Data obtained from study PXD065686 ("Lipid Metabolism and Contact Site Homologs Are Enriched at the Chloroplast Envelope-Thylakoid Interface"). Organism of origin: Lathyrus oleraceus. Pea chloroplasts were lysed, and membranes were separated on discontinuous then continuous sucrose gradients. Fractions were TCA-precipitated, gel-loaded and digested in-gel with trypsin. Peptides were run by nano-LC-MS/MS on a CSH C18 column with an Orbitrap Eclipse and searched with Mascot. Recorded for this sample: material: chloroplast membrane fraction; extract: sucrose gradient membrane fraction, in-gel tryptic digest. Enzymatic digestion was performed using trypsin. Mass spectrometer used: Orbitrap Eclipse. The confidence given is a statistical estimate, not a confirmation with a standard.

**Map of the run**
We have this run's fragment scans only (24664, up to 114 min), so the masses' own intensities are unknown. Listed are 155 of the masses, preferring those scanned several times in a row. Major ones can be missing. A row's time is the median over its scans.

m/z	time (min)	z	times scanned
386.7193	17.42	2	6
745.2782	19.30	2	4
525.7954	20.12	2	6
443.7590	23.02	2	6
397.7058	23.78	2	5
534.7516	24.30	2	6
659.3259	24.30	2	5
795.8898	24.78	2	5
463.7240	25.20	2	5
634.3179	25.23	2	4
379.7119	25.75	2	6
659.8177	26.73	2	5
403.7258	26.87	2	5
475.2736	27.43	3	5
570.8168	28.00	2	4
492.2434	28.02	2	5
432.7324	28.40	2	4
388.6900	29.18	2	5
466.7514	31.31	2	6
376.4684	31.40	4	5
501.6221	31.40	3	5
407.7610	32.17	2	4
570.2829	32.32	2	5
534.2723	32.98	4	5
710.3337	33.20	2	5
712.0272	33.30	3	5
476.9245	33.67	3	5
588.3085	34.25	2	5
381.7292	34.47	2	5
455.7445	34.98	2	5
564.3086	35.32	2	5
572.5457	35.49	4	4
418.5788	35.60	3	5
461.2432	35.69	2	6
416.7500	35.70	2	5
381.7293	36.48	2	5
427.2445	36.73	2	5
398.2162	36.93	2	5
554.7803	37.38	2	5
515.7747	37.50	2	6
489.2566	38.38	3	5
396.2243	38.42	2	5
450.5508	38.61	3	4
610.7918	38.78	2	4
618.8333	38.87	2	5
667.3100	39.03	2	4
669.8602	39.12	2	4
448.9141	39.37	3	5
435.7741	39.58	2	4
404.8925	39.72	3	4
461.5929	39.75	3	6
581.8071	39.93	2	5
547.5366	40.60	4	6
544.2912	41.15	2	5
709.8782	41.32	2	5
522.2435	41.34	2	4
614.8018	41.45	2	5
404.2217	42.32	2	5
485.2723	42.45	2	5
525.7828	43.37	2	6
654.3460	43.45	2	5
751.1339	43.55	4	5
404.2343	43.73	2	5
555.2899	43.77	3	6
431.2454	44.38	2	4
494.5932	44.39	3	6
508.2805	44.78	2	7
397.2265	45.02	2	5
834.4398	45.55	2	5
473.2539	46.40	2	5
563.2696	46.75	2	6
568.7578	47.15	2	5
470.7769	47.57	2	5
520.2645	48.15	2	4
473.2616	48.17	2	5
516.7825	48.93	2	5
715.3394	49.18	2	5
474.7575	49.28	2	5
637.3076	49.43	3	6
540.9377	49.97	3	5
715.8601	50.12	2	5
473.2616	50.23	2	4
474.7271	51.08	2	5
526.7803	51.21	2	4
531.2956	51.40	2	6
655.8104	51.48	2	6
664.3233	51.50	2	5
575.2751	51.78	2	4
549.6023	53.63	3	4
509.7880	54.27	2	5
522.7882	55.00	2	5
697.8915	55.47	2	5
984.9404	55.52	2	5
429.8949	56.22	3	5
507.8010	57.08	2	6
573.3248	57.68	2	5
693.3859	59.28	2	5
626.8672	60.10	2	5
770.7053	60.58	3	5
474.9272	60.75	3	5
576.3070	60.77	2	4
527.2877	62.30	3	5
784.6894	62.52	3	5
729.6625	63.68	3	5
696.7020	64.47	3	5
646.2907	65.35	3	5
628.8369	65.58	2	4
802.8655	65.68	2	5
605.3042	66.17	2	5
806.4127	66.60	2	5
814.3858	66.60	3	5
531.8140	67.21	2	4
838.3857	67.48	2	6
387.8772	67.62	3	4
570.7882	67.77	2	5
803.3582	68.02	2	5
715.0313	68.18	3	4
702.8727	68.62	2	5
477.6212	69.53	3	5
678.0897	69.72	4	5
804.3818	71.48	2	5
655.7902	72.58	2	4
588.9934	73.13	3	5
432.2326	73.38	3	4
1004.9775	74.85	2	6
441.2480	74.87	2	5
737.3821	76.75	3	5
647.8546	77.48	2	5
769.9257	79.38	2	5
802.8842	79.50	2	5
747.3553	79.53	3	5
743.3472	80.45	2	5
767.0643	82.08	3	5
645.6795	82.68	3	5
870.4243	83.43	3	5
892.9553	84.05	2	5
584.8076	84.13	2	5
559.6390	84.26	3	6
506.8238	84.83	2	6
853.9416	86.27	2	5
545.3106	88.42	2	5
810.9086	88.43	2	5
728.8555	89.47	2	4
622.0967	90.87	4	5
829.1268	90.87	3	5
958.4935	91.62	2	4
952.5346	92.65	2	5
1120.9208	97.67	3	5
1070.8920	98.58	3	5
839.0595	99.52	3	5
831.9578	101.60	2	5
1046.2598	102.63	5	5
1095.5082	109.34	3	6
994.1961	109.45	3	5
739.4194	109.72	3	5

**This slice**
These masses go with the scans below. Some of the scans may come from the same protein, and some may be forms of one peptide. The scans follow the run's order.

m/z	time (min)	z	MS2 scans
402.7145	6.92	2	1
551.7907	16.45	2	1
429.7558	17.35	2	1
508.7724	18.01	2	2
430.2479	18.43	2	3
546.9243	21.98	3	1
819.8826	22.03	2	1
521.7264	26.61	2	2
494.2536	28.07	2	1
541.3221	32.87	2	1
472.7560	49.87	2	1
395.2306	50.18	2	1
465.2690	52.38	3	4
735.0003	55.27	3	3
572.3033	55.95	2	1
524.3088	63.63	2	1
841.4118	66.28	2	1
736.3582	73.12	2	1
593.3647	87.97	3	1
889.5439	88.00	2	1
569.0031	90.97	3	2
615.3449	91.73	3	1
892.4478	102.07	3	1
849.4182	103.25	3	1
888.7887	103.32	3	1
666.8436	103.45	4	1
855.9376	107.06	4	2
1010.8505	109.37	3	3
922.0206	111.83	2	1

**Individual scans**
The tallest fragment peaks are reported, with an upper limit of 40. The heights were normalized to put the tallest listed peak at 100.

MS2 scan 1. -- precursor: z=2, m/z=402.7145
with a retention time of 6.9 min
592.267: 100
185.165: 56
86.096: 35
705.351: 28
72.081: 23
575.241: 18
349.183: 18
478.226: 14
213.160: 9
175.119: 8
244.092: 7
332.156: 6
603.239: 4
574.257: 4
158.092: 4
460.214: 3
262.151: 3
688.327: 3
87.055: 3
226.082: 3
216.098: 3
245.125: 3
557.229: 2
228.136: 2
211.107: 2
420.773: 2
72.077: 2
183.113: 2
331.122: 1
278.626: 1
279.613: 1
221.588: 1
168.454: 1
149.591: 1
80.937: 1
Putative peptide: VLNESSR (confidence 0.99)
Protein: Uncharacterized protein (KIW84_071551, A0A9D4ZTV3)
Ions assigned: y5 at 592.267; a2 at 185.165; Imm-L/I at 86.096; y6 at 705.351; Imm-V at 72.081; y5-NH3 at 575.241; y3 at 349.183; y4 at 478.226; b2 at 213.160; y1 at 175.119; NE internal at 244.092; y3-NH3 at 332.156; y5-H2O at 574.257; y1-NH3 at 158.092; y4-H2O at 460.214; y2 at 262.151; y6-NH3 at 688.327; Imm-N at 87.055; NE-H2O internal at 226.082; NE-CO internal at 216.098; y2-NH3 at 245.125; LN internal at 228.136; NES internal at 331.122

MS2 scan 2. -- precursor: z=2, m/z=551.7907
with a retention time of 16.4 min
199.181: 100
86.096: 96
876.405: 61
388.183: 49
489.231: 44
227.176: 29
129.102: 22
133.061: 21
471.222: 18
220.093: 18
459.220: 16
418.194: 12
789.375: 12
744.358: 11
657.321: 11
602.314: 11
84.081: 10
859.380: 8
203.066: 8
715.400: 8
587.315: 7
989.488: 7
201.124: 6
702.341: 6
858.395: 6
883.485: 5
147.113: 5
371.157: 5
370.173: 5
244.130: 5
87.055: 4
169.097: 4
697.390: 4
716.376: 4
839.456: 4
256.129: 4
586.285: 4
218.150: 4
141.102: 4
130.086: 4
Putative peptide: ILSSDKAPASN (confidence 0.99)
Protein: Myb-like domain-containing protein (KIW84_054049, A0A9D5AGZ2)
Ions assigned: a2 at 199.181; Imm-L/I at 86.096; y9 at 876.405; y4 at 388.183; b2 at 227.176; y1 at 133.061; y2 at 220.093; y5 at 459.220; SSDK internal at 418.194; y8 at 789.375; Imm-K-NH3 at 84.081; y9-NH3 at 859.380; y2-NH3 at 203.066; b7 at 715.400; y6 at 587.315; y10 at 989.488; LS internal at 201.124; y7 at 702.341; y9-H2O at 858.395; b9 at 883.485; y4-NH3 at 371.157; y4-H2O at 370.173; DK internal at 244.130; Imm-N at 87.055; AP internal at 169.097; b7-H2O at 697.390; PAS internal at 256.129; AP-CO internal at 141.102

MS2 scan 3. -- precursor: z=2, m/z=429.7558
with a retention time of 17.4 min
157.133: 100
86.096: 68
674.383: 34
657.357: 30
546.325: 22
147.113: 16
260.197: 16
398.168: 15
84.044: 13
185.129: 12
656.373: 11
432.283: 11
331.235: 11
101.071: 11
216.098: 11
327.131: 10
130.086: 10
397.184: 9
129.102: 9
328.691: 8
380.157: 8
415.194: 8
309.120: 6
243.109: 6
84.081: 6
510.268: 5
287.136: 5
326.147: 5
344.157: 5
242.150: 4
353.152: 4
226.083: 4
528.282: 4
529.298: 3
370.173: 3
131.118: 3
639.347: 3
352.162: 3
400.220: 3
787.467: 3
Putative peptide: ALQNTALK (confidence 0.99)
Protein: Fructose-bisphosphate aldolase 2, chloroplastic (Q01517)
Ions assigned: a2 at 157.133; Imm-L/I at 86.096; y6 at 674.383; y6-NH3 at 657.357; y5 at 546.325; y1 at 147.113; y2 at 260.197; Imm-Q-NH3 at 84.044; b2 at 185.129; y6-H2O at 656.373; y4 at 432.283; y3 at 331.235; Imm-Q at 101.071; NT internal at 216.098; y1-NH3 at 130.086; y1-H2O at 129.102; y6-H2O(2+) at 328.691; QNTA internal at 415.194; QN internal at 243.109; Imm-K-NH3 at 84.081; b5-H2O at 510.268; NTA internal at 287.136; QNT-H2O internal at 326.147; QNT internal at 344.157; LQ internal at 242.150; b5 at 528.282; y5-NH3 at 529.298; NTAL internal at 400.220; y7 at 787.467

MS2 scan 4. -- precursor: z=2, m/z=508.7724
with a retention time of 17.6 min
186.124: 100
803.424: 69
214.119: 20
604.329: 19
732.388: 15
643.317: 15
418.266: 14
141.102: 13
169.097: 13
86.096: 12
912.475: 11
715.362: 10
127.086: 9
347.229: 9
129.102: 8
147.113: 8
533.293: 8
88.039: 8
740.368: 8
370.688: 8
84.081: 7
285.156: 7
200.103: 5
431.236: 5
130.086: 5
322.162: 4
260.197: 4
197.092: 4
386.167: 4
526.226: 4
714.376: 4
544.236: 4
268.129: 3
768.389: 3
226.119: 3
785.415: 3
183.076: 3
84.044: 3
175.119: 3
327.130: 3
Putative peptide: NVAQADASIK (confidence 0.99)
Protein: D-3-phosphoglycerate dehydrogenase (KIW84_065891, A0A9D4WGM7)
Ions assigned: a2 at 186.124; y8 at 803.424; b2 at 214.119; y6 at 604.329; y7 at 732.388; y4 at 418.266; Imm-L/I at 86.096; y7-NH3 at 715.362; y3 at 347.229; y1-H2O at 129.102; y1 at 147.113; y5 at 533.293; Imm-D at 88.039; Imm-K-NH3 at 84.081; b3 at 285.156; AQ internal at 200.103; y1-NH3 at 130.086; y2 at 260.197; b2-NH3 at 197.092; AQAD internal at 386.167; y7-H2O at 714.376; b3-NH3 at 268.129; y8-H2O at 785.415; Imm-Q-NH3 at 84.044

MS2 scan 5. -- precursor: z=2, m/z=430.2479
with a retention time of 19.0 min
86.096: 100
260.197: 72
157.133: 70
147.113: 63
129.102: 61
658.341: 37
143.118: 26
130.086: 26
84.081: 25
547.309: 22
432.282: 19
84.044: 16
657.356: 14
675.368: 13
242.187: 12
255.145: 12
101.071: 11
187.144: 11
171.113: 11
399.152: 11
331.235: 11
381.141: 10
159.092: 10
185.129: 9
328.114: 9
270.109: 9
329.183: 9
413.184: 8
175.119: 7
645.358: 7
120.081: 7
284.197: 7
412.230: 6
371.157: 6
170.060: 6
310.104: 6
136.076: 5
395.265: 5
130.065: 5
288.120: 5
Compared with scan 3, this peptide measures about 0.98 Da heavier. Recurring here: scan 3's b2, y1, y2, y3 and y4. Moved by the same mass: scan 3's y5 to 547.309, y6 to 675.368.
Putative peptide: ALQN[Deamidated]TALK (confidence 0.99)
Protein: Fructose-bisphosphate aldolase 2, chloroplastic (Q01517)
Ions assigned: Imm-L/I at 86.096; y2 at 260.197; a2 at 157.133; y1 at 147.113; y1-H2O at 129.102; y6-NH3 at 658.341; y1-NH3 at 130.086; Imm-K-NH3 at 84.081; y5 at 547.309; y4 at 432.282; Imm-Q-NH3 at 84.044; y6-H2O at 657.356; y6 at 675.368; y2-H2O at 242.187; Imm-Q at 101.071; y3 at 331.235; b2 at 185.129; N[Deamidated]TA-H2O internal at 270.109; y6-H2O(2+) at 329.183; N[Deamidated]TA internal at 288.120

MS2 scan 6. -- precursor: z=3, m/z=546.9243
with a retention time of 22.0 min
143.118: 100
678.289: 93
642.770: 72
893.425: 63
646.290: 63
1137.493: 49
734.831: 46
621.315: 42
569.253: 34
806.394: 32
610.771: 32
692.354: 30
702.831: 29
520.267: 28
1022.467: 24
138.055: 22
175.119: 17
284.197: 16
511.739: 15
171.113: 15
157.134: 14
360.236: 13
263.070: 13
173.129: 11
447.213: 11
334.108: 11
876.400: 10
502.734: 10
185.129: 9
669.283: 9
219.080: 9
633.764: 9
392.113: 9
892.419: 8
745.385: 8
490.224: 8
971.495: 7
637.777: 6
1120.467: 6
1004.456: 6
Putative peptide: GILAM[Oxidation]DESNATC[Carbamidomethyl]GKR (confidence 0.99)
Protein: Fructose-bisphosphate aldolase 2, chloroplastic (Q01517)
Ions assigned: a2 at 143.118; y12(2+) at 678.289; y11(2+) at 642.770; y8 at 893.425; y12-CH4SO(2+) at 646.290; y10 at 1137.493; y13(2+) at 734.831; y5 at 621.315; y10(2+) at 569.253; y7 at 806.394; y11-CH4SO(2+) at 610.771; y6 at 692.354; y13-CH4SO(2+) at 702.831; y4 at 520.267; y9 at 1022.467; y1 at 175.119; b3 at 284.197; y9(2+) at 511.739; b2 at 171.113; LA-CO internal at 157.134; y3 at 360.236; M[Oxidation]D internal at 263.070; y8(2+) at 447.213; AM[Oxidation]D internal at 334.108; y8-NH3 at 876.400; y9-H2O(2+) at 502.734; LA internal at 185.129; y12-H2O(2+) at 669.283; AM[Oxidation] internal at 219.080; y11-H2O(2+) at 633.764; M[Oxidation]DE internal at 392.113; y13(3+) at 490.224; y10-NH3 at 1120.467; y9-H2O at 1004.456

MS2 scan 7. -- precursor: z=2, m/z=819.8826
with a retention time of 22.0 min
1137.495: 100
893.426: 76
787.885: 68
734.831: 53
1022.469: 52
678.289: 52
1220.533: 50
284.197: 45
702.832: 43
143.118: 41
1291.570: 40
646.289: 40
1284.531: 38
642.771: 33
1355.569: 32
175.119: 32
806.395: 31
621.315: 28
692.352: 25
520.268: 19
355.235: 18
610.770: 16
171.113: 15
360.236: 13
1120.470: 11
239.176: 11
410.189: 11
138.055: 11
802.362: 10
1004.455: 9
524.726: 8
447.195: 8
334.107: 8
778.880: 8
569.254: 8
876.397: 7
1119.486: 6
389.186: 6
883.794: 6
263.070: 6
Same neutral mass as scan 6, in a different charge state and at about the same time. Shared peaks include scan 6's y7, y8, y9, y10, y10(2+), y11(2+), y12(2+) and y13(2+).
Putative peptide: GILAM[Oxidation]DESNATC[Carbamidomethyl]GKR (confidence 0.99)
Protein: Fructose-bisphosphate aldolase 2, chloroplastic (Q01517)
Ions assigned: y10 at 1137.495; y8 at 893.426; precursor-CH4SO(2+) at 787.885; y13(2+) at 734.831; y9 at 1022.469; y12(2+) at 678.289; y11-CH4SO at 1220.533; b3 at 284.197; y13-CH4SO(2+) at 702.832; a2 at 143.118; y12-CH4SO at 1291.570; y12-CH4SO(2+) at 646.289; y11 at 1284.531; y11(2+) at 642.771; y12 at 1355.569; y1 at 175.119; y7 at 806.395; y5 at 621.315; y6 at 692.352; y4 at 520.268; b4 at 355.235; y11-CH4SO(2+) at 610.770; b2 at 171.113; y3 at 360.236; y10-NH3 at 1120.470; y9-H2O at 1004.455; LAM[Oxidation]D internal at 447.195; AM[Oxidation]D internal at 334.107; y10(2+) at 569.254; y8-NH3 at 876.397; M[Oxidation]D internal at 263.070

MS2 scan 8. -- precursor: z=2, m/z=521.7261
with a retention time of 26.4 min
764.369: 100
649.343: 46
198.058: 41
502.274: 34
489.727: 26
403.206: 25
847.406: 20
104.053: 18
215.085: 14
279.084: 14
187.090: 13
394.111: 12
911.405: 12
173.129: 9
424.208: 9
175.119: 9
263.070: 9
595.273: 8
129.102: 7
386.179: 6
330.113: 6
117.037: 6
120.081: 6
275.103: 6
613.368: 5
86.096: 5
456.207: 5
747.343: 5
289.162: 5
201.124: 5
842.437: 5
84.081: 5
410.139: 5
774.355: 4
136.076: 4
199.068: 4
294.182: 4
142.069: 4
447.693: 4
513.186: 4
Putative peptide: MM[Oxidation]DFVNNR (confidence 0.98)
Protein: Uncharacterized protein (KIW84_071551, A0A9D4ZTV3)
Ions assigned: y6 at 764.369; y5 at 649.343; y4 at 502.274; precursor-CH4SO(2+) at 489.727; y3 at 403.206; y7-CH4SO at 847.406; Imm-M at 104.053; b2-CH4SO at 215.085; b2 at 279.084; b3 at 394.111; y7 at 911.405; y7-CH4SO(2+) at 424.208; y1 at 175.119; M[Oxidation]D internal at 263.070; y3-NH3 at 386.179; b3-CH4SO at 330.113; Imm-F at 120.081; y7(2+) at 456.207; y6-NH3 at 747.343; y2 at 289.162; M[Oxidation]DF internal at 410.139; y7-NH3(2+) at 447.693

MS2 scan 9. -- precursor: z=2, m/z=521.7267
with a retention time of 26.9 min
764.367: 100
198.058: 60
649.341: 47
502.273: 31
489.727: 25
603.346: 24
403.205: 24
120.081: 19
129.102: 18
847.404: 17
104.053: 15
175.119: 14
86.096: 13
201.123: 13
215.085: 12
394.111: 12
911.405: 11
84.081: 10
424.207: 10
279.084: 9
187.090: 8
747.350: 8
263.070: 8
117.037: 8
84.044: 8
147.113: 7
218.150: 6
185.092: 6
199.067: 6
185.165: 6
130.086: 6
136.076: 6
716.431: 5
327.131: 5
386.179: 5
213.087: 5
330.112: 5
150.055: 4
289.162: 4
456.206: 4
The same precursor as scan 8. Shared peaks include that scan's y1, y2, y3, y4, y5, y6, y7 and y7(2+).
Putative peptide: MM[Oxidation]DFVNNR (confidence 0.98)
Protein: Uncharacterized protein (KIW84_071551, A0A9D4ZTV3)
Ions assigned: y6 at 764.367; y5 at 649.341; y4 at 502.273; precursor-CH4SO(2+) at 489.727; y3 at 403.205; Imm-F at 120.081; y7-CH4SO at 847.404; Imm-M at 104.053; y1 at 175.119; b2-CH4SO at 215.085; b3 at 394.111; y7 at 911.405; y7-CH4SO(2+) at 424.207; b2 at 279.084; y6-NH3 at 747.350; M[Oxidation]D internal at 263.070; y3-NH3 at 386.179; b3-CH4SO at 330.112; y2 at 289.162; y7(2+) at 456.206

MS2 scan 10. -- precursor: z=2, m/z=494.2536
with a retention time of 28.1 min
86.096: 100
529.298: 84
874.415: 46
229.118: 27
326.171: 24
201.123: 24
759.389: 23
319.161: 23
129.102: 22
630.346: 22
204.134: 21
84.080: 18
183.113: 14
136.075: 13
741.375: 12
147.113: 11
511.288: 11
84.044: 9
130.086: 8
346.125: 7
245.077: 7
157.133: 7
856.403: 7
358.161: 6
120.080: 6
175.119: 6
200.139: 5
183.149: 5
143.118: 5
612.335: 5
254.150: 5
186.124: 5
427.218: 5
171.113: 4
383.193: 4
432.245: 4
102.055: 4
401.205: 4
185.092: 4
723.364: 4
Putative peptide: IDETPLDGK (confidence 0.99)
Protein: Myb-like domain-containing protein (KIW84_054049, A0A9D5AGZ2)
Ions assigned: Imm-L/I at 86.096; y5 at 529.298; y8 at 874.415; b2 at 229.118; PLD internal at 326.171; a2 at 201.123; y7 at 759.389; y3 at 319.161; y1-H2O at 129.102; y6 at 630.346; y2 at 204.134; Imm-K-NH3 at 84.080; y7-H2O at 741.375; y1 at 147.113; y5-H2O at 511.288; Imm-E-H2O at 84.044; y1-NH3 at 130.086; DET internal at 346.125; DE internal at 245.077; y8-H2O at 856.403; b3 at 358.161; y6-H2O at 612.335; y2-H2O at 186.124; TPLD internal at 427.218; PLDG internal at 383.193; y4 at 432.245; Imm-E at 102.055

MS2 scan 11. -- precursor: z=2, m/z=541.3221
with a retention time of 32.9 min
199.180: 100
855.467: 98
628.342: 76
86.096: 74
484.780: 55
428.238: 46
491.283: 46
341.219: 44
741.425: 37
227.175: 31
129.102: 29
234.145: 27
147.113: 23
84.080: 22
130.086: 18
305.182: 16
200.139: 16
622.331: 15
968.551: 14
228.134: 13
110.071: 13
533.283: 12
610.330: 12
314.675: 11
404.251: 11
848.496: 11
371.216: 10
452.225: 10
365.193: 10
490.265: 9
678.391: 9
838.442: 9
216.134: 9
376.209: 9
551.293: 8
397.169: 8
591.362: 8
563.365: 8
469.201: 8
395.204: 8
Putative peptide: LLNLHSVASK (confidence 0.99)
Protein: Ferritin (KIW84_021039, A0A9D4Y7B2)
Ions assigned: a2 at 199.180; y8 at 855.467; y6 at 628.342; Imm-L/I at 86.096; y9(2+) at 484.780; y8(2+) at 428.238; y5 at 491.283; b3 at 341.219; y7 at 741.425; b2 at 227.175; y1-H2O at 129.102; y2 at 234.145; y1 at 147.113; Imm-K-NH3 at 84.080; y1-NH3 at 130.086; y3 at 305.182; LN-CO internal at 200.139; y9 at 968.551; LN internal at 228.134; Imm-H at 110.071; y6-H2O at 610.330; y6(2+) at 314.675; y4 at 404.251; b8 at 848.496; y7(2+) at 371.216; NLHS internal at 452.225; NLH internal at 365.193; b6 at 678.391; y8-NH3 at 838.442; y2-H2O at 216.134; b5 at 591.362; a5 at 563.365; HSVA internal at 395.204

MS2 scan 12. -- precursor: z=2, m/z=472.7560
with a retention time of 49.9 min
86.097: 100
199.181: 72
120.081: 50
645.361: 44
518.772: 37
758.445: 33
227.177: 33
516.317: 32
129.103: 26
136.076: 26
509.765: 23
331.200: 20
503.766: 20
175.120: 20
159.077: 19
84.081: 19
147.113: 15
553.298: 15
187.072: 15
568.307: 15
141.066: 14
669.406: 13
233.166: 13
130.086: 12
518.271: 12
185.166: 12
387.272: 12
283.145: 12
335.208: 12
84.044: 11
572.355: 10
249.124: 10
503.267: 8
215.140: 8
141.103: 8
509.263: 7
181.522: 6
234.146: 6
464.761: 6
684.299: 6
Putative peptide: GELEEVLR (confidence 0.99)
Protein: Myb-like domain-containing protein (KIW84_054049, A0A9D5AGZ2)
Ions assigned: Imm-L/I at 86.097; y5 at 645.361; y6 at 758.445; y4 at 516.317; y1 at 175.120; a2 at 159.077; b2 at 187.072; y3 at 387.272; Imm-E-H2O at 84.044

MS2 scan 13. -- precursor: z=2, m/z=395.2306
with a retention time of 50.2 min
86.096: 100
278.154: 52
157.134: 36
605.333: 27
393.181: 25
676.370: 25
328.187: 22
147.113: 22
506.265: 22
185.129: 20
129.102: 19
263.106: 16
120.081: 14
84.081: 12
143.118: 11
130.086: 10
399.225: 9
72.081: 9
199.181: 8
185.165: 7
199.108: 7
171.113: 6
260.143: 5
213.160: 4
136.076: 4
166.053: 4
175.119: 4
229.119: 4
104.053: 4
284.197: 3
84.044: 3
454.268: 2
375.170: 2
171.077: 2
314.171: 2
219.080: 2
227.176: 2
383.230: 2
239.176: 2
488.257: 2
Putative peptide: LAVLDMK (confidence 0.99)
Protein: Uncharacterized protein (KIW84_071551, A0A9D4ZTV3)
Ions assigned: Imm-L/I at 86.096; y2 at 278.154; a2 at 157.134; y5 at 605.333; y3 at 393.181; y6 at 676.370; VLD internal at 328.187; y1 at 147.113; y4 at 506.265; b2 at 185.129; y1-H2O at 129.102; Imm-K-NH3 at 84.081; AV-CO internal at 143.118; y1-NH3 at 130.086; AVLD internal at 399.225; Imm-V at 72.081; VL-CO internal at 185.165; AV internal at 171.113; y2-H2O at 260.143; VL internal at 213.160; LD internal at 229.119; Imm-M at 104.053; b3 at 284.197; y3-H2O at 375.170; y4-H2O at 488.257

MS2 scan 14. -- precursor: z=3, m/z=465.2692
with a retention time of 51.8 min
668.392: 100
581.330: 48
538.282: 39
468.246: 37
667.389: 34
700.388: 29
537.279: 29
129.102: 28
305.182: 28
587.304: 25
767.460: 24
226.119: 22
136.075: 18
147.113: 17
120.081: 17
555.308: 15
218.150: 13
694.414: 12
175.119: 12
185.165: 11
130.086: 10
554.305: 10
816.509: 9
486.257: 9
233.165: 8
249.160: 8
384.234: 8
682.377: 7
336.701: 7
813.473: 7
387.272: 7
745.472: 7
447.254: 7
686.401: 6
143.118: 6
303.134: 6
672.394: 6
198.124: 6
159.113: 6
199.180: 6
Putative peptide: LTKEDIILYSAK (confidence 0.99)
Protein: Myb-like domain-containing protein (KIW84_054049, A0A9D5AGZ2)
Ions assigned: y5 at 581.330; y4 at 468.246; b6 at 700.388; y1-H2O at 129.102; y3 at 305.182; b5 at 587.304; Imm-Y at 136.075; y1 at 147.113; y2 at 218.150; y6 at 694.414; y1-NH3 at 130.086; KEDI internal at 486.257; b6-H2O at 682.377; b7 at 813.473; a6 at 672.394

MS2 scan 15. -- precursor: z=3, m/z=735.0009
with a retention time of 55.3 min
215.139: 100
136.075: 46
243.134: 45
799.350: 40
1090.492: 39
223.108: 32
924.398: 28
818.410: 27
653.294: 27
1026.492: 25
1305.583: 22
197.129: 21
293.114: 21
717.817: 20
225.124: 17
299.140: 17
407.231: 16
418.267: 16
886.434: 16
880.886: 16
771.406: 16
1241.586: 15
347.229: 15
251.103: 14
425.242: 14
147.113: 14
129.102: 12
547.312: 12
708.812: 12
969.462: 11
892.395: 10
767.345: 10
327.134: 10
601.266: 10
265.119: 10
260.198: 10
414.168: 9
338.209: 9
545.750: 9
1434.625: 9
Putative peptide: ELISYYESQGM[Oxidation]DSHEASLK (confidence 0.99)
Protein: Uncharacterized protein (KIW84_071551, A0A9D4ZTV3)
Ions assigned: a2 at 215.139; Imm-Y at 136.075; b2 at 243.134; y14(2+) at 799.350; y10 at 1090.492; SY-CO internal at 223.108; y16(2+) at 924.398; y12(2+) at 653.294; y10-CH4SO at 1026.492; y12 at 1305.583; YE internal at 293.114; y13(2+) at 717.817; b2-H2O at 225.124; YY-CO internal at 299.140; y4 at 418.267; y8 at 886.434; y15(2+) at 880.886; y7 at 771.406; y12-CH4SO at 1241.586; y3 at 347.229; SY internal at 251.103; b4-H2O at 425.242; y1 at 147.113; y1-H2O at 129.102; y5 at 547.312; y13-H2O(2+) at 708.812; y16-CH4SO(2+) at 892.395; y14-CH4SO(2+) at 767.345; YY internal at 327.134; y11-NH3(2+) at 601.266; YE-CO internal at 265.119; y2 at 260.198; SYY internal at 414.168; b3-H2O at 338.209; y10(2+) at 545.750; y13 at 1434.625

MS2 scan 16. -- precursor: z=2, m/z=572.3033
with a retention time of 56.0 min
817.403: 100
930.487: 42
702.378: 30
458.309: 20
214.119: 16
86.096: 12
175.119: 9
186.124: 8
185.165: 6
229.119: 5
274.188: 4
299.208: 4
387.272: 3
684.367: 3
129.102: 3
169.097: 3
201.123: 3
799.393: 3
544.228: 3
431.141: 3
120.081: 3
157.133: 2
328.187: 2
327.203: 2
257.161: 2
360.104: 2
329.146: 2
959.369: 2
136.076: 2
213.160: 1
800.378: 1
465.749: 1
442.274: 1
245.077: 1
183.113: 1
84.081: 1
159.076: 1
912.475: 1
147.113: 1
Putative peptide: GGVIDEDALVR (confidence 0.99)
Protein: D-3-phosphoglycerate dehydrogenase (KIW84_065891, A0A9D4WGM7)
Ions assigned: y7 at 817.403; y8 at 930.487; y6 at 702.378; y4 at 458.309; b3 at 214.119; Imm-L/I at 86.096; y1 at 175.119; a3 at 186.124; VI-CO internal at 185.165; ID internal at 229.119; y2 at 274.188; a4 at 299.208; y3 at 387.272; y6-H2O at 684.367; ID-CO internal at 201.123; y7-H2O at 799.393; DEDA internal at 431.141; VID internal at 328.187; b4 at 327.203; y2-NH3 at 257.161; DED internal at 360.104; VI internal at 213.160; y7-NH3 at 800.378; y8(2+) at 465.749; DE internal at 245.077; y8-H2O at 912.475

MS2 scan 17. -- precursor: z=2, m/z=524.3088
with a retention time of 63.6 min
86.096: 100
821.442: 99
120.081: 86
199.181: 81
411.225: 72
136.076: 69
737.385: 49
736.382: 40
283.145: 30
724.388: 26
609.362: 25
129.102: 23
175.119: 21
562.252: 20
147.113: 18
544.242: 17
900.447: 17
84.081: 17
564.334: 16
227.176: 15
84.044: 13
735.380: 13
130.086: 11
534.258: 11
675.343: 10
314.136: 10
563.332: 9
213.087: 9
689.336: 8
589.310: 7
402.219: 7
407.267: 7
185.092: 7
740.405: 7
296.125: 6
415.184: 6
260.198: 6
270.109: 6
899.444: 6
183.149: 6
Putative peptide: IIPDTTFIK (confidence 0.99)
Protein: Myb-like domain-containing protein (KIW84_054049, A0A9D5AGZ2)
Ions assigned: Imm-L/I at 86.096; y7 at 821.442; Imm-F at 120.081; a2 at 199.181; y7(2+) at 411.225; y6 at 724.388; y5 at 609.362; y1-H2O at 129.102; PDTTF internal at 562.252; y1 at 147.113; Imm-K-NH3 at 84.081; b2 at 227.176; y1-NH3 at 130.086; PDT internal at 314.136; PD internal at 213.087; y7-H2O(2+) at 402.219; y3 at 407.267; PD-CO internal at 185.092; PDT-H2O internal at 296.125; PDTT internal at 415.184; y2 at 260.198

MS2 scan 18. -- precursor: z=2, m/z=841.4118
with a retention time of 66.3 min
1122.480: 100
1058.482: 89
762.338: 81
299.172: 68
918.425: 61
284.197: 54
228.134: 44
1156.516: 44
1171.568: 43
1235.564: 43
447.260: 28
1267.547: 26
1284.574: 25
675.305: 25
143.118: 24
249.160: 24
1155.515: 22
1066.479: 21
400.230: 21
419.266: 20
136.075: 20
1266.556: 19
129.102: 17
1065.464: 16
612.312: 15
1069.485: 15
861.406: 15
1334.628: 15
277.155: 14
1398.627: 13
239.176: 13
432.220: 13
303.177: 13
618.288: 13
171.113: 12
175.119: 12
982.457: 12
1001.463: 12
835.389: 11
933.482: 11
Putative peptide: GILYLGM[Oxidation]GVSGGEEGAR (confidence 0.50); else GLLYLGM[Oxidation]GVSGGEEGAR (confidence 0.50)
Protein: 6-phosphogluconate dehydrogenase, decarboxylating (KIW84_070766, A0A9D4VGJ8)
Ions assigned for the first candidate: y12 at 1122.480; y12-CH4SO at 1058.482; y8 at 762.338; y10 at 918.425; b3 at 284.197; y13-CH4SO at 1171.568; y13 at 1235.564; b4 at 447.260; y7 at 675.305; a2 at 143.118; LY-CO internal at 249.160; a4 at 419.266; Imm-Y at 136.075; y11 at 1065.464; y9 at 861.406; y14-CH4SO at 1334.628; LY internal at 277.155; y14 at 1398.627; y4 at 432.220; y3 at 303.177; y6 at 618.288; b2 at 171.113; y1 at 175.119; y11-CH4SO at 1001.463

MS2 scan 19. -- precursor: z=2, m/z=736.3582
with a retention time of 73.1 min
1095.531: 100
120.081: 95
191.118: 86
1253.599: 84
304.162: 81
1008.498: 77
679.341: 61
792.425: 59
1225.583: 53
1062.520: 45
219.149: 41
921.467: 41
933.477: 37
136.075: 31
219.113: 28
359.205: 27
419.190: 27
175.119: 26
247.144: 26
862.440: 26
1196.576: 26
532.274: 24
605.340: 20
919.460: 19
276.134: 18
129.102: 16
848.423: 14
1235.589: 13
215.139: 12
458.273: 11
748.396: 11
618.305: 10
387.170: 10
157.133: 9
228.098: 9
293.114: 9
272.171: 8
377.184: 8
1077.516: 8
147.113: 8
Putative peptide: AFGTSSELFIDER (confidence 0.99)
Protein: Myb-like domain-containing protein (KIW84_054049, A0A9D5AGZ2)
Ions assigned: y9 at 1095.531; Imm-F at 120.081; a2 at 191.118; y11 at 1253.599; y2 at 304.162; y8 at 1008.498; y5 at 679.341; y6 at 792.425; y7 at 921.467; b2 at 219.113; y3 at 419.190; y1 at 175.119; y10 at 1196.576; y4 at 532.274; b3 at 276.134; y11-H2O at 1235.589; b4 at 377.184; y9-H2O at 1077.516

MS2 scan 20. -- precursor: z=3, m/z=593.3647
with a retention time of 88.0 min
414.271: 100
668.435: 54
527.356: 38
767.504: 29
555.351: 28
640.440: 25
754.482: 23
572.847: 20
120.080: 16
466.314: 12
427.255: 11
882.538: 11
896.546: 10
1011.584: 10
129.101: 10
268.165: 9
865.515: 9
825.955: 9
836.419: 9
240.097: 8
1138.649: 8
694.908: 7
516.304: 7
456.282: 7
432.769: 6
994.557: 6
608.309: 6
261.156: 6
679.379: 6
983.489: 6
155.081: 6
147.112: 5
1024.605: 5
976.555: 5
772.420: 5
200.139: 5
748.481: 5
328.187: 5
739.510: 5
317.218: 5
Putative peptide: KIVDVLVEQNIIPGIK (confidence 0.99)
Protein: Fructose-bisphosphate aldolase 2, chloroplastic (Q01517)
Ions assigned: y4 at 414.271; b6 at 668.435; y5 at 527.356; b7 at 767.504; b5 at 555.351; y6 at 640.440; y7 at 754.482; IVDV internal at 427.255; y8 at 882.538; b8 at 896.546; y9 at 1011.584; y1-H2O at 129.101; IPG internal at 268.165; y8-NH3 at 865.515; b10 at 1138.649; b4 at 456.282; y9-NH3 at 994.557; PG internal at 155.081; y1 at 147.112; b9 at 1024.605; IVD internal at 328.187; a7 at 739.510; y3 at 317.218
Further peaks fit a co-eluting peptide: LRPVPGKPADLPFFDLM[Oxidation]SIGGK [z=4] - y3 at 261.156; b4 at 466.314; y6 at 608.309; b7 at 748.481; y8 at 836.419; y9 at 983.489

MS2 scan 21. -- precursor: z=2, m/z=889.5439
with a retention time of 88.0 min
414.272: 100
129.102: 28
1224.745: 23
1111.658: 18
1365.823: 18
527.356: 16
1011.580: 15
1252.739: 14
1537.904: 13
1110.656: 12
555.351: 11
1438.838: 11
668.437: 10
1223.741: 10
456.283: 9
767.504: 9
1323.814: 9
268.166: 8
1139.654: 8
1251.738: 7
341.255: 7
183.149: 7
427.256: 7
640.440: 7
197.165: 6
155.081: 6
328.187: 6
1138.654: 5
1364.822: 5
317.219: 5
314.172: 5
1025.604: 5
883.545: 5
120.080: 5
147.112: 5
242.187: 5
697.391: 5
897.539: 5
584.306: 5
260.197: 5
Same neutral mass as scan 20, in a different charge state and at about the same time. The peaks in common include scan 20's b7, b10, y1, y3, y4, y5, y6 and y9.
Putative peptide: KIVDVLVEQNIIPGIK (confidence 0.99)
Protein: Fructose-bisphosphate aldolase 2, chloroplastic (Q01517)
Ions assigned: y4 at 414.272; y1-H2O at 129.102; y5 at 527.356; y9 at 1011.580; y10 at 1110.656; b5 at 555.351; b6 at 668.437; y11 at 1223.741; b4 at 456.283; b7 at 767.504; IPG internal at 268.166; b11 at 1251.738; b3 at 341.255; IVDV internal at 427.256; y6 at 640.440; PG internal at 155.081; IVD internal at 328.187; b10 at 1138.654; b12 at 1364.822; y3 at 317.219; VDV internal at 314.172; y1 at 147.112; b2 at 242.187; y2 at 260.197

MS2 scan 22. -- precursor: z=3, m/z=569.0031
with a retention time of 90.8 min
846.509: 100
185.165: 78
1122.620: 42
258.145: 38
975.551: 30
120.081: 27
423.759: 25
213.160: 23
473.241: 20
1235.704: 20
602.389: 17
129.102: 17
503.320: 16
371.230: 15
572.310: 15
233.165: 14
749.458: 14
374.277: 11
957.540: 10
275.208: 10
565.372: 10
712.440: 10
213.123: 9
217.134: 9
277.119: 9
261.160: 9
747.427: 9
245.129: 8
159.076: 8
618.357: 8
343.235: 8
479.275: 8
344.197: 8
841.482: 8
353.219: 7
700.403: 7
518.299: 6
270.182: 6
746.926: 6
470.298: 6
Putative peptide: VLTGVLFEPFVEVKK (confidence 0.99)
Protein: Ferritin (KIW84_021039, A0A9D4Y7B2)
Ions assigned: y7 at 846.509; a2 at 185.165; y9 at 1122.620; TGV internal at 258.145; y8 at 975.551; Imm-F at 120.081; y7(2+) at 423.759; b2 at 213.160; EPFV internal at 473.241; y10 at 1235.704; y5 at 602.389; y1-H2O at 129.102; y4 at 503.320; b4 at 371.230; PFVEV internal at 572.310; LF-CO internal at 233.165; y6 at 749.458; y3 at 374.277; y8-H2O at 957.540; y2 at 275.208; b6-H2O at 565.372; b7-H2O at 712.440; PF-CO internal at 217.134; FE internal at 277.119; LF internal at 261.160; y13(2+) iso1 at 747.427; PF internal at 245.129; TG internal at 159.076; y10(2+) at 618.357; a4 at 343.235; y8-H2O(2+) at 479.275; PFV internal at 344.197; b8-H2O at 841.482; b4-H2O at 353.219; PFVEVK internal at 700.403; GVL internal at 270.182; y13(2+) at 746.926; b5 at 470.298

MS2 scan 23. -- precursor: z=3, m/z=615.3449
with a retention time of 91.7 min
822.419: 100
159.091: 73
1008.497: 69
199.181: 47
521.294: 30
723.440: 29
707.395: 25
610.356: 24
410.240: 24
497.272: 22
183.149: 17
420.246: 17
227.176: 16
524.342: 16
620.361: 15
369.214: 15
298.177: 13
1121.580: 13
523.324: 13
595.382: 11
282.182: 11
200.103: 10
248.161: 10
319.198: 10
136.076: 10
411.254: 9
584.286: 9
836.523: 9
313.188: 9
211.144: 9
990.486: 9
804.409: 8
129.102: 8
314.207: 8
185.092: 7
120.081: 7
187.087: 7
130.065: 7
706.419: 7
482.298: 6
Putative peptide: IISPIAQIWN[Deamidated]SVTTATK (confidence 0.99)
Protein: Uncharacterized protein (KIW84_071551, A0A9D4ZTV3)
Ions assigned: y8 at 822.419; Imm-W at 159.091; y9 at 1008.497; a2 at 199.181; y5 at 521.294; b7 at 723.440; y7 at 707.395; PIAQ internal at 410.240; PI-CO internal at 183.149; y4 at 420.246; b2 at 227.176; b5 at 524.342; y6 at 620.361; SPIA internal at 369.214; ISP internal at 298.177; y10 at 1121.580; PIAQI internal at 523.324; b6 at 595.382; PIA internal at 282.182; AQ internal at 200.103; y2 at 248.161; y3 at 319.198; b8 at 836.523; IAQ internal at 313.188; PI internal at 211.144; y9-H2O at 990.486; y8-H2O at 804.409; y1-H2O at 129.102; b3 at 314.207; SP internal at 185.092; b7-NH3 at 706.419

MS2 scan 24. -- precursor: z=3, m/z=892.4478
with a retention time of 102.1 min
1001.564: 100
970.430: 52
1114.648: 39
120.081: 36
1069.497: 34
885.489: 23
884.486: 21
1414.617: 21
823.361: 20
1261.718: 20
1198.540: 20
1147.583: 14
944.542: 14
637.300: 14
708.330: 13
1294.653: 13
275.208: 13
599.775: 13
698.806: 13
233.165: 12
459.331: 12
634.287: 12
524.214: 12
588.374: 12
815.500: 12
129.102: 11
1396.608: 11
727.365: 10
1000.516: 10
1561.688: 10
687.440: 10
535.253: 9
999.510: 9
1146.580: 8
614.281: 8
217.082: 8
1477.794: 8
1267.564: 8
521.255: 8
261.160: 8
Putative peptide: N[Deamidated]GDVHLADFVESEFLGEQVEAIKK (confidence 0.98)
Protein: Ferritin (KIW84_021039, A0A9D4Y7B2)
Ions assigned: y9 at 1001.564; b9 at 970.430; y10 at 1114.648; Imm-F at 120.081; b10 at 1069.497; b13 at 1414.617; b8 at 823.361; y11 at 1261.718; b11 at 1198.540; y8 at 944.542; b6 at 637.300; b7 at 708.330; y2 at 275.208; b11(2+) at 599.775; b13-H2O(2+) at 698.806; FL-CO internal at 233.165; y4 at 459.331; b12-H2O(2+) at 634.287; b5 at 524.214; y5 at 588.374; y7 at 815.500; y1-H2O at 129.102; b13-H2O at 1396.608; b14 at 1561.688; y6 at 687.440; b10(2+) at 535.253; ES internal at 217.082; y13 at 1477.794; b12-H2O at 1267.564; FL internal at 261.160

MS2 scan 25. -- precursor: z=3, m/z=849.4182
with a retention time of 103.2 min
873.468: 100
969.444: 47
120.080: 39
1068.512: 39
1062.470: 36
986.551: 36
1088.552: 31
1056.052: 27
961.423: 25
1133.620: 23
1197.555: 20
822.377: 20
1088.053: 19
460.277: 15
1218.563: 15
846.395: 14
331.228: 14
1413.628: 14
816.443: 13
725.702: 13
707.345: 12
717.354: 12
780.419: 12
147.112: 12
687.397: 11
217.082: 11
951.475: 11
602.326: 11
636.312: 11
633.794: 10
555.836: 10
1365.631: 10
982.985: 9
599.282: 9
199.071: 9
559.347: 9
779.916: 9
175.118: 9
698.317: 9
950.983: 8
Putative peptide: NGDVHLADFVESEFLGEQVEAIK (confidence 0.99)
Protein: Ferritin (KIW84_021039, A0A9D4Y7B2)
Ions assigned: y8 at 873.468; b9 at 969.444; Imm-F at 120.080; b10 at 1068.512; y9 at 986.551; y10 at 1133.620; b11 at 1197.555; b8 at 822.377; y4 at 460.277; b13 at 1413.628; y7 at 816.443; b7 at 707.345; y1 at 147.112; y6 at 687.397; ES internal at 217.082; b6 at 636.312; b12-H2O(2+) at 633.794; b11(2+) at 599.282; ES-H2O internal at 199.071; y5 at 559.347; b13-H2O(2+) at 698.317

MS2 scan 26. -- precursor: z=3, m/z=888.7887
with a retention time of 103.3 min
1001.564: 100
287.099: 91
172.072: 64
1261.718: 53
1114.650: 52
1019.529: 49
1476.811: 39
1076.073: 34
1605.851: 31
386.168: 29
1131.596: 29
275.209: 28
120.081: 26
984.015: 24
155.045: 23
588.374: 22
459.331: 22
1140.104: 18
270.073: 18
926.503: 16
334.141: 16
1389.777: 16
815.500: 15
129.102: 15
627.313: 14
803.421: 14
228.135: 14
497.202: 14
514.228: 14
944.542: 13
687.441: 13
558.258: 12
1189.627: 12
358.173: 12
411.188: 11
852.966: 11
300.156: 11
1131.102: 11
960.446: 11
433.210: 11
Putative peptide: NGDVQLADFVESQFLGEQVEAIKK (confidence 0.99)
Protein: a variant or close relative of Ferritin (KIW84_021039, A0A9D4Y7B2)
Ions assigned: y9 at 1001.564; b3 at 287.099; b2 at 172.072; y11 at 1261.718; y10 at 1114.650; y18(2+) at 1019.529; y13 at 1476.811; y19(2+) at 1076.073; y14 at 1605.851; b4 at 386.168; y20-NH3(2+) at 1131.596; y2 at 275.209; Imm-F at 120.081; y17(2+) at 984.015; b2-NH3 at 155.045; y5 at 588.374; y4 at 459.331; y20(2+) at 1140.104; b3-NH3 at 270.073; y16(2+) at 926.503; ADF internal at 334.141; y12 at 1389.777; y7 at 815.500; y1-H2O at 129.102; b6 at 627.313; VQ internal at 228.135; b5-NH3 at 497.202; b5 at 514.228; y8 at 944.542; y6 at 687.441; y21(2+) at 1189.627; a4 at 358.173; y15(2+) at 852.966; LAD internal at 300.156; y20-H2O(2+) at 1131.102; b9 at 960.446; ADFV internal at 433.210

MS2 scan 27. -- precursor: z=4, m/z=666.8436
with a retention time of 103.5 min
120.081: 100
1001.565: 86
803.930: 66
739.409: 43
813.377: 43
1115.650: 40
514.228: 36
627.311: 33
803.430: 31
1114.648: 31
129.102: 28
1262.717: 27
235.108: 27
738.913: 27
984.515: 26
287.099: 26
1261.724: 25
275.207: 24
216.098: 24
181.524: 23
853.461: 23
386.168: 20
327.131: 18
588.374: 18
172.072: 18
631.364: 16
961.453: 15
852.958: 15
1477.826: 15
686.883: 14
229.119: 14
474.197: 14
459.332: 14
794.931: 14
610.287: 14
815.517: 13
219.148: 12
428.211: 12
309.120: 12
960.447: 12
The same neutral mass as scan 26, at another charge and at about the same time. The peaks in common include scan 26's b9, y2, y4, y5, y9, y10, y11 and y15(2+).
Putative peptide: NGDVQLADFVESQFLGEQVEAIKK (confidence 0.99)
Protein: a variant or close relative of Ferritin (KIW84_021039, A0A9D4Y7B2)
Ions assigned: Imm-F at 120.081; y9 at 1001.565; y13(2+) iso1 at 739.409; b8 at 813.377; y10 iso1 at 1115.650; b5 at 514.228; b6 at 627.311; y14(2+) at 803.430; y10 at 1114.648; y1-H2O at 129.102; y11 iso1 at 1262.717; y13(2+) at 738.913; b3 at 287.099; y11 at 1261.724; y2 at 275.207; SQ internal at 216.098; y15(2+) iso1 at 853.461; b4 at 386.168; y5 at 588.374; b2 at 172.072; y11(2+) at 631.364; y15(2+) at 852.958; y12-NH3(2+) at 686.883; VE internal at 229.119; y4 at 459.332; b6-NH3 at 610.287; b9 at 960.447

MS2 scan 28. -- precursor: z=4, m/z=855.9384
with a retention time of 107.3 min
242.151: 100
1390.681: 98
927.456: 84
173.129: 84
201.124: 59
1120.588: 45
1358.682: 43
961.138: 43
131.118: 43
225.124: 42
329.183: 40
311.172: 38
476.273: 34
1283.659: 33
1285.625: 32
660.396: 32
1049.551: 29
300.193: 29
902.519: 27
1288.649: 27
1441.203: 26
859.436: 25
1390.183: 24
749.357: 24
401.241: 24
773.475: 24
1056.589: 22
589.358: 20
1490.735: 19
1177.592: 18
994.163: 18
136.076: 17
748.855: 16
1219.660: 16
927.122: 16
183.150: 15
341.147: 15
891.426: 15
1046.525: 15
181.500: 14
Putative peptide: LQSIVTPLSEFDHADKGDALYAM[Oxidation]ELALSLEK (confidence 0.90)
Protein: Ferritin (KIW84_021039, A0A9D4Y7B2)
Ions assigned: b2 at 242.151; SI-CO internal at 173.129; SI internal at 201.124; y10 at 1120.588; b2-NH3 at 225.124; b3 at 329.183; b3-H2O at 311.172; y4 at 476.273; y11 at 1283.659; y6 at 660.396; y9 at 1049.551; SIV internal at 300.193; y8 at 902.519; y25(2+) at 1390.183; SIVT internal at 401.241; y7 at 773.475; y10-CH4SO at 1056.589; y5 at 589.358; b22-H2O(2+) at 1177.592; Imm-Y at 136.076; y11-CH4SO at 1219.660; y25(3+) at 927.122

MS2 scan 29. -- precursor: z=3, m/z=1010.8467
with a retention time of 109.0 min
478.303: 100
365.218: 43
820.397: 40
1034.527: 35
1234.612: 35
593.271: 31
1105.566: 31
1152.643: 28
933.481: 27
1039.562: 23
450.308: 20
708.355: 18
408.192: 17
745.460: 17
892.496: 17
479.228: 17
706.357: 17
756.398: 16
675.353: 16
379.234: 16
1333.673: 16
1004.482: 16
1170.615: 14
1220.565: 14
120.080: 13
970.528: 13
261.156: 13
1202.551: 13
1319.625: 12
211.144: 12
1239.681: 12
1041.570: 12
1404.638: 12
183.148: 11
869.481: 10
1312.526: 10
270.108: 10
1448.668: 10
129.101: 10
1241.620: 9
Putative peptide: IPPAVPGIM[Oxidation]FLSGGQSEVEATLNLNAM[Oxidation]NK (confidence 0.99)
Protein: Fructose-bisphosphate aldolase 2, chloroplastic (Q01517)
Ions assigned: b5 at 478.303; PPAV internal at 365.218; y7 at 820.397; y9 at 1034.527; y11 at 1234.612; y5 at 593.271; y10 at 1105.566; b11 at 1152.643; y8 at 933.481; b10 at 1039.562; a5 at 450.308; y3 at 408.192; b8 at 745.460; b9 at 892.496; y4 at 479.228; y6 at 706.357; y7-CH4SO at 756.398; PGIM[Oxidation]FL internal at 675.353; b4 at 379.234; y12 at 1333.673; y11-CH4SO at 1170.615; Imm-F at 120.080; y9-CH4SO at 970.528; y2 at 261.156; b2 at 211.144; b12 at 1239.681; y10-CH4SO at 1041.570; a2 at 183.148; y8-CH4SO at 869.481; y1-H2O at 129.101

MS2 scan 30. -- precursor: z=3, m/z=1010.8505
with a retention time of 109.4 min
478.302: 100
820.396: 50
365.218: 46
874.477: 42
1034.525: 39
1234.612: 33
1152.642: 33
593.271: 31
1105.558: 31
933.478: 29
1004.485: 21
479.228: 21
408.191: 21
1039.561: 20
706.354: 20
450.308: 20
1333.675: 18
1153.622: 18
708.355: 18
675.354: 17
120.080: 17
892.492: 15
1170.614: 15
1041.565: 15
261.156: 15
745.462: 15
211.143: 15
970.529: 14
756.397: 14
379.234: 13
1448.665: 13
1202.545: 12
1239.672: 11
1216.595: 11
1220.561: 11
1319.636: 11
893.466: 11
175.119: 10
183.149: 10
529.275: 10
Same precursor as scan 29 and at about the same time. Recurring here: that scan's y5, y6, y7, y8, y9, y10, y11 and y12.
Putative peptide: IPPAVPGIM[Oxidation]FLSGGQSEVEATLNLNAM[Oxidation]NK (confidence 0.99)
Protein: Fructose-bisphosphate aldolase 2, chloroplastic (Q01517)
Ions assigned: b5 at 478.302; y7 at 820.396; PPAV internal at 365.218; b9-H2O at 874.477; y9 at 1034.525; y11 at 1234.612; b11 at 1152.642; y5 at 593.271; y10 at 1105.558; y8 at 933.478; y4 at 479.228; y3 at 408.191; b10 at 1039.561; y6 at 706.354; a5 at 450.308; y12 at 1333.675; PGIM[Oxidation]FL internal at 675.354; Imm-F at 120.080; b9 at 892.492; y11-CH4SO at 1170.614; y10-CH4SO at 1041.565; y2 at 261.156; b8 at 745.462; b2 at 211.143; y9-CH4SO at 970.529; y7-CH4SO at 756.397; b4 at 379.234; b12 at 1239.672; y11-H2O at 1216.595; a2 at 183.149; y5-CH4SO at 529.275

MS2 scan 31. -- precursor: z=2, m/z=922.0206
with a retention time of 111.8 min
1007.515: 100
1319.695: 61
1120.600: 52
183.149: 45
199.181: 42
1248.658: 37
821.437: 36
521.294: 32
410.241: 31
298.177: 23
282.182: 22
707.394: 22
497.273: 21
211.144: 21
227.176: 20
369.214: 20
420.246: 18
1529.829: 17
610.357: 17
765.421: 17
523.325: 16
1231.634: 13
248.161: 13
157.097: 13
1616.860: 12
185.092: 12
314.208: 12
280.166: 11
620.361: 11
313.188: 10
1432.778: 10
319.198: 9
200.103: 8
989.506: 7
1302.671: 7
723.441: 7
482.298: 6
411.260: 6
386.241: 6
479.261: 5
Compared with scan 23, the neutral mass is about 0.99 Da lighter. Recurring here: that scan's b3, b7, y2, y3, y4, y5, y6 and y7. Shifted by that mass: that scan's y8 to 821.437, y9 to 1007.515, y10 to 1120.600.
Putative peptide: IISPIAQIWNSVTTATK (confidence 0.99)
Protein: Uncharacterized protein (KIW84_071551, A0A9D4ZTV3)
Ions assigned: y9 at 1007.515; y12 at 1319.695; y10 at 1120.600; PI-CO internal at 183.149; a2 at 199.181; y11 at 1248.658; y8 at 821.437; y5 at 521.294; PIAQ internal at 410.241; ISP internal at 298.177; PIA internal at 282.182; y7 at 707.394; PI internal at 211.144; b2 at 227.176; SPIA internal at 369.214; y4 at 420.246; y14 at 1529.829; y14(2+) at 765.421; PIAQI internal at 523.325; y11-NH3 at 1231.634; y2 at 248.161; SP-CO internal at 157.097; y15 at 1616.860; SP internal at 185.092; b3 at 314.208; ISP-H2O internal at 280.166; y6 at 620.361; IAQ internal at 313.188; y13 at 1432.778; y3 at 319.198; AQ internal at 200.103; y9-H2O at 989.506; y12-NH3 at 1302.671; b7 at 723.441; b4 at 411.260

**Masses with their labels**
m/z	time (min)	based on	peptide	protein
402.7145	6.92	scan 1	VLNESSR	Uncharacterized protein (A0A9D4ZTV3)
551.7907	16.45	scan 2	ILSSDKAPASN	Myb-like domain-containing protein (A0A9D5AGZ2)
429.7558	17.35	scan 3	ALQNTALK	Fructose-bisphosphate aldolase 2, chloroplastic (Q01517)
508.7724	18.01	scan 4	NVAQADASIK	D-3-phosphoglycerate dehydrogenase (A0A9D4WGM7)
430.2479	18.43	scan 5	ALQN[Deamidated]TALK	Fructose-bisphosphate aldolase 2, chloroplastic (Q01517)
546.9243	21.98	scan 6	GILAM[Oxidation]DESNATC[Carbamidomethyl]GKR	Fructose-bisphosphate aldolase 2, chloroplastic (Q01517)
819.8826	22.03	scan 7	GILAM[Oxidation]DESNATC[Carbamidomethyl]GKR	Fructose-bisphosphate aldolase 2, chloroplastic (Q01517)
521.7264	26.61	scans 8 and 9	MM[Oxidation]DFVNNR	Uncharacterized protein (A0A9D4ZTV3)
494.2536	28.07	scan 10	IDETPLDGK	Myb-like domain-containing protein (A0A9D5AGZ2)
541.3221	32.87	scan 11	LLNLHSVASK	Ferritin (A0A9D4Y7B2)
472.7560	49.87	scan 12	GELEEVLR	Myb-like domain-containing protein (A0A9D5AGZ2)
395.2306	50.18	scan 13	LAVLDMK	Uncharacterized protein (A0A9D4ZTV3)
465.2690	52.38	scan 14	LTKEDIILYSAK	Myb-like domain-containing protein (A0A9D5AGZ2)
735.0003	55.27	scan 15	ELISYYESQGM[Oxidation]DSHEASLK	Uncharacterized protein (A0A9D4ZTV3)
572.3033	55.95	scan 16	GGVIDEDALVR	D-3-phosphoglycerate dehydrogenase (A0A9D4WGM7)
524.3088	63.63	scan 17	IIPDTTFIK	Myb-like domain-containing protein (A0A9D5AGZ2)
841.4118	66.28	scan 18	GILYLGM[Oxidation]GVSGGEEGAR (I or L uncertain)	6-phosphogluconate dehydrogenase, decarboxylating (A0A9D4VGJ8)
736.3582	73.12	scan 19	AFGTSSELFIDER	Myb-like domain-containing protein (A0A9D5AGZ2)
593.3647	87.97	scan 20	KIVDVLVEQNIIPGIK	Fructose-bisphosphate aldolase 2, chloroplastic (Q01517)
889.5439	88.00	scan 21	KIVDVLVEQNIIPGIK	Fructose-bisphosphate aldolase 2, chloroplastic (Q01517)
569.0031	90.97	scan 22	VLTGVLFEPFVEVKK	Ferritin (A0A9D4Y7B2)
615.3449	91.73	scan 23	IISPIAQIWN[Deamidated]SVTTATK	Uncharacterized protein (A0A9D4ZTV3)
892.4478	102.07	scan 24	N[Deamidated]GDVHLADFVESEFLGEQVEAIKK	Ferritin (A0A9D4Y7B2)
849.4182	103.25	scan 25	NGDVHLADFVESEFLGEQVEAIK	Ferritin (A0A9D4Y7B2)
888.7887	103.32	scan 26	NGDVQLADFVESQFLGEQVEAIKK	a variant or close relative of Ferritin (A0A9D4Y7B2)
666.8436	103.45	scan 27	NGDVQLADFVESQFLGEQVEAIKK	a variant or close relative of Ferritin (A0A9D4Y7B2)
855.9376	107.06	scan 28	LQSIVTPLSEFDHADKGDALYAM[Oxidation]ELALSLEK	Ferritin (A0A9D4Y7B2)
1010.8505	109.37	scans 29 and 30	IPPAVPGIM[Oxidation]FLSGGQSEVEATLNLNAM[Oxidation]NK	Fructose-bisphosphate aldolase 2, chloroplastic (Q01517)
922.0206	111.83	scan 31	IISPIAQIWNSVTTATK	Uncharacterized protein (A0A9D4ZTV3)

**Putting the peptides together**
- Scans 1, 8, 9, 13, 15, 23 and 31: 5 peptides of Uncharacterized protein (KIW84_071551, A0A9D4ZTV3). These scans cover residues 57-75, 98-119 and 150-166 of its 170 residues.
- Scans 2, 10, 12, 14, 17 and 19: 6 peptides of Myb-like domain-containing protein (KIW84_054049, A0A9D5AGZ2). These scans cover residues 123-131, 239-247, 394-405, 445-452, 526-538 and 857-867 of its 867 residues.
- Scans 3, 5, 6, 7, 20, 21, 29 and 30: 4 peptides of Fructose-bisphosphate aldolase 2, chloroplastic (Q01517). These scans cover residues 20-34, 83-98, 250-278 and 292-299 of its 349 residues.
- Scans 4 and 16: 2 peptides of D-3-phosphoglycerate dehydrogenase (KIW84_065891, A0A9D4WGM7). These scans cover residues 164-173 and 281-291 of its 592 residues.
- Scans 11, 22, 24, 25, 26, 27 and 28: 6 peptides of Ferritin (KIW84_021039, A0A9D4Y7B2) or of its close relatives.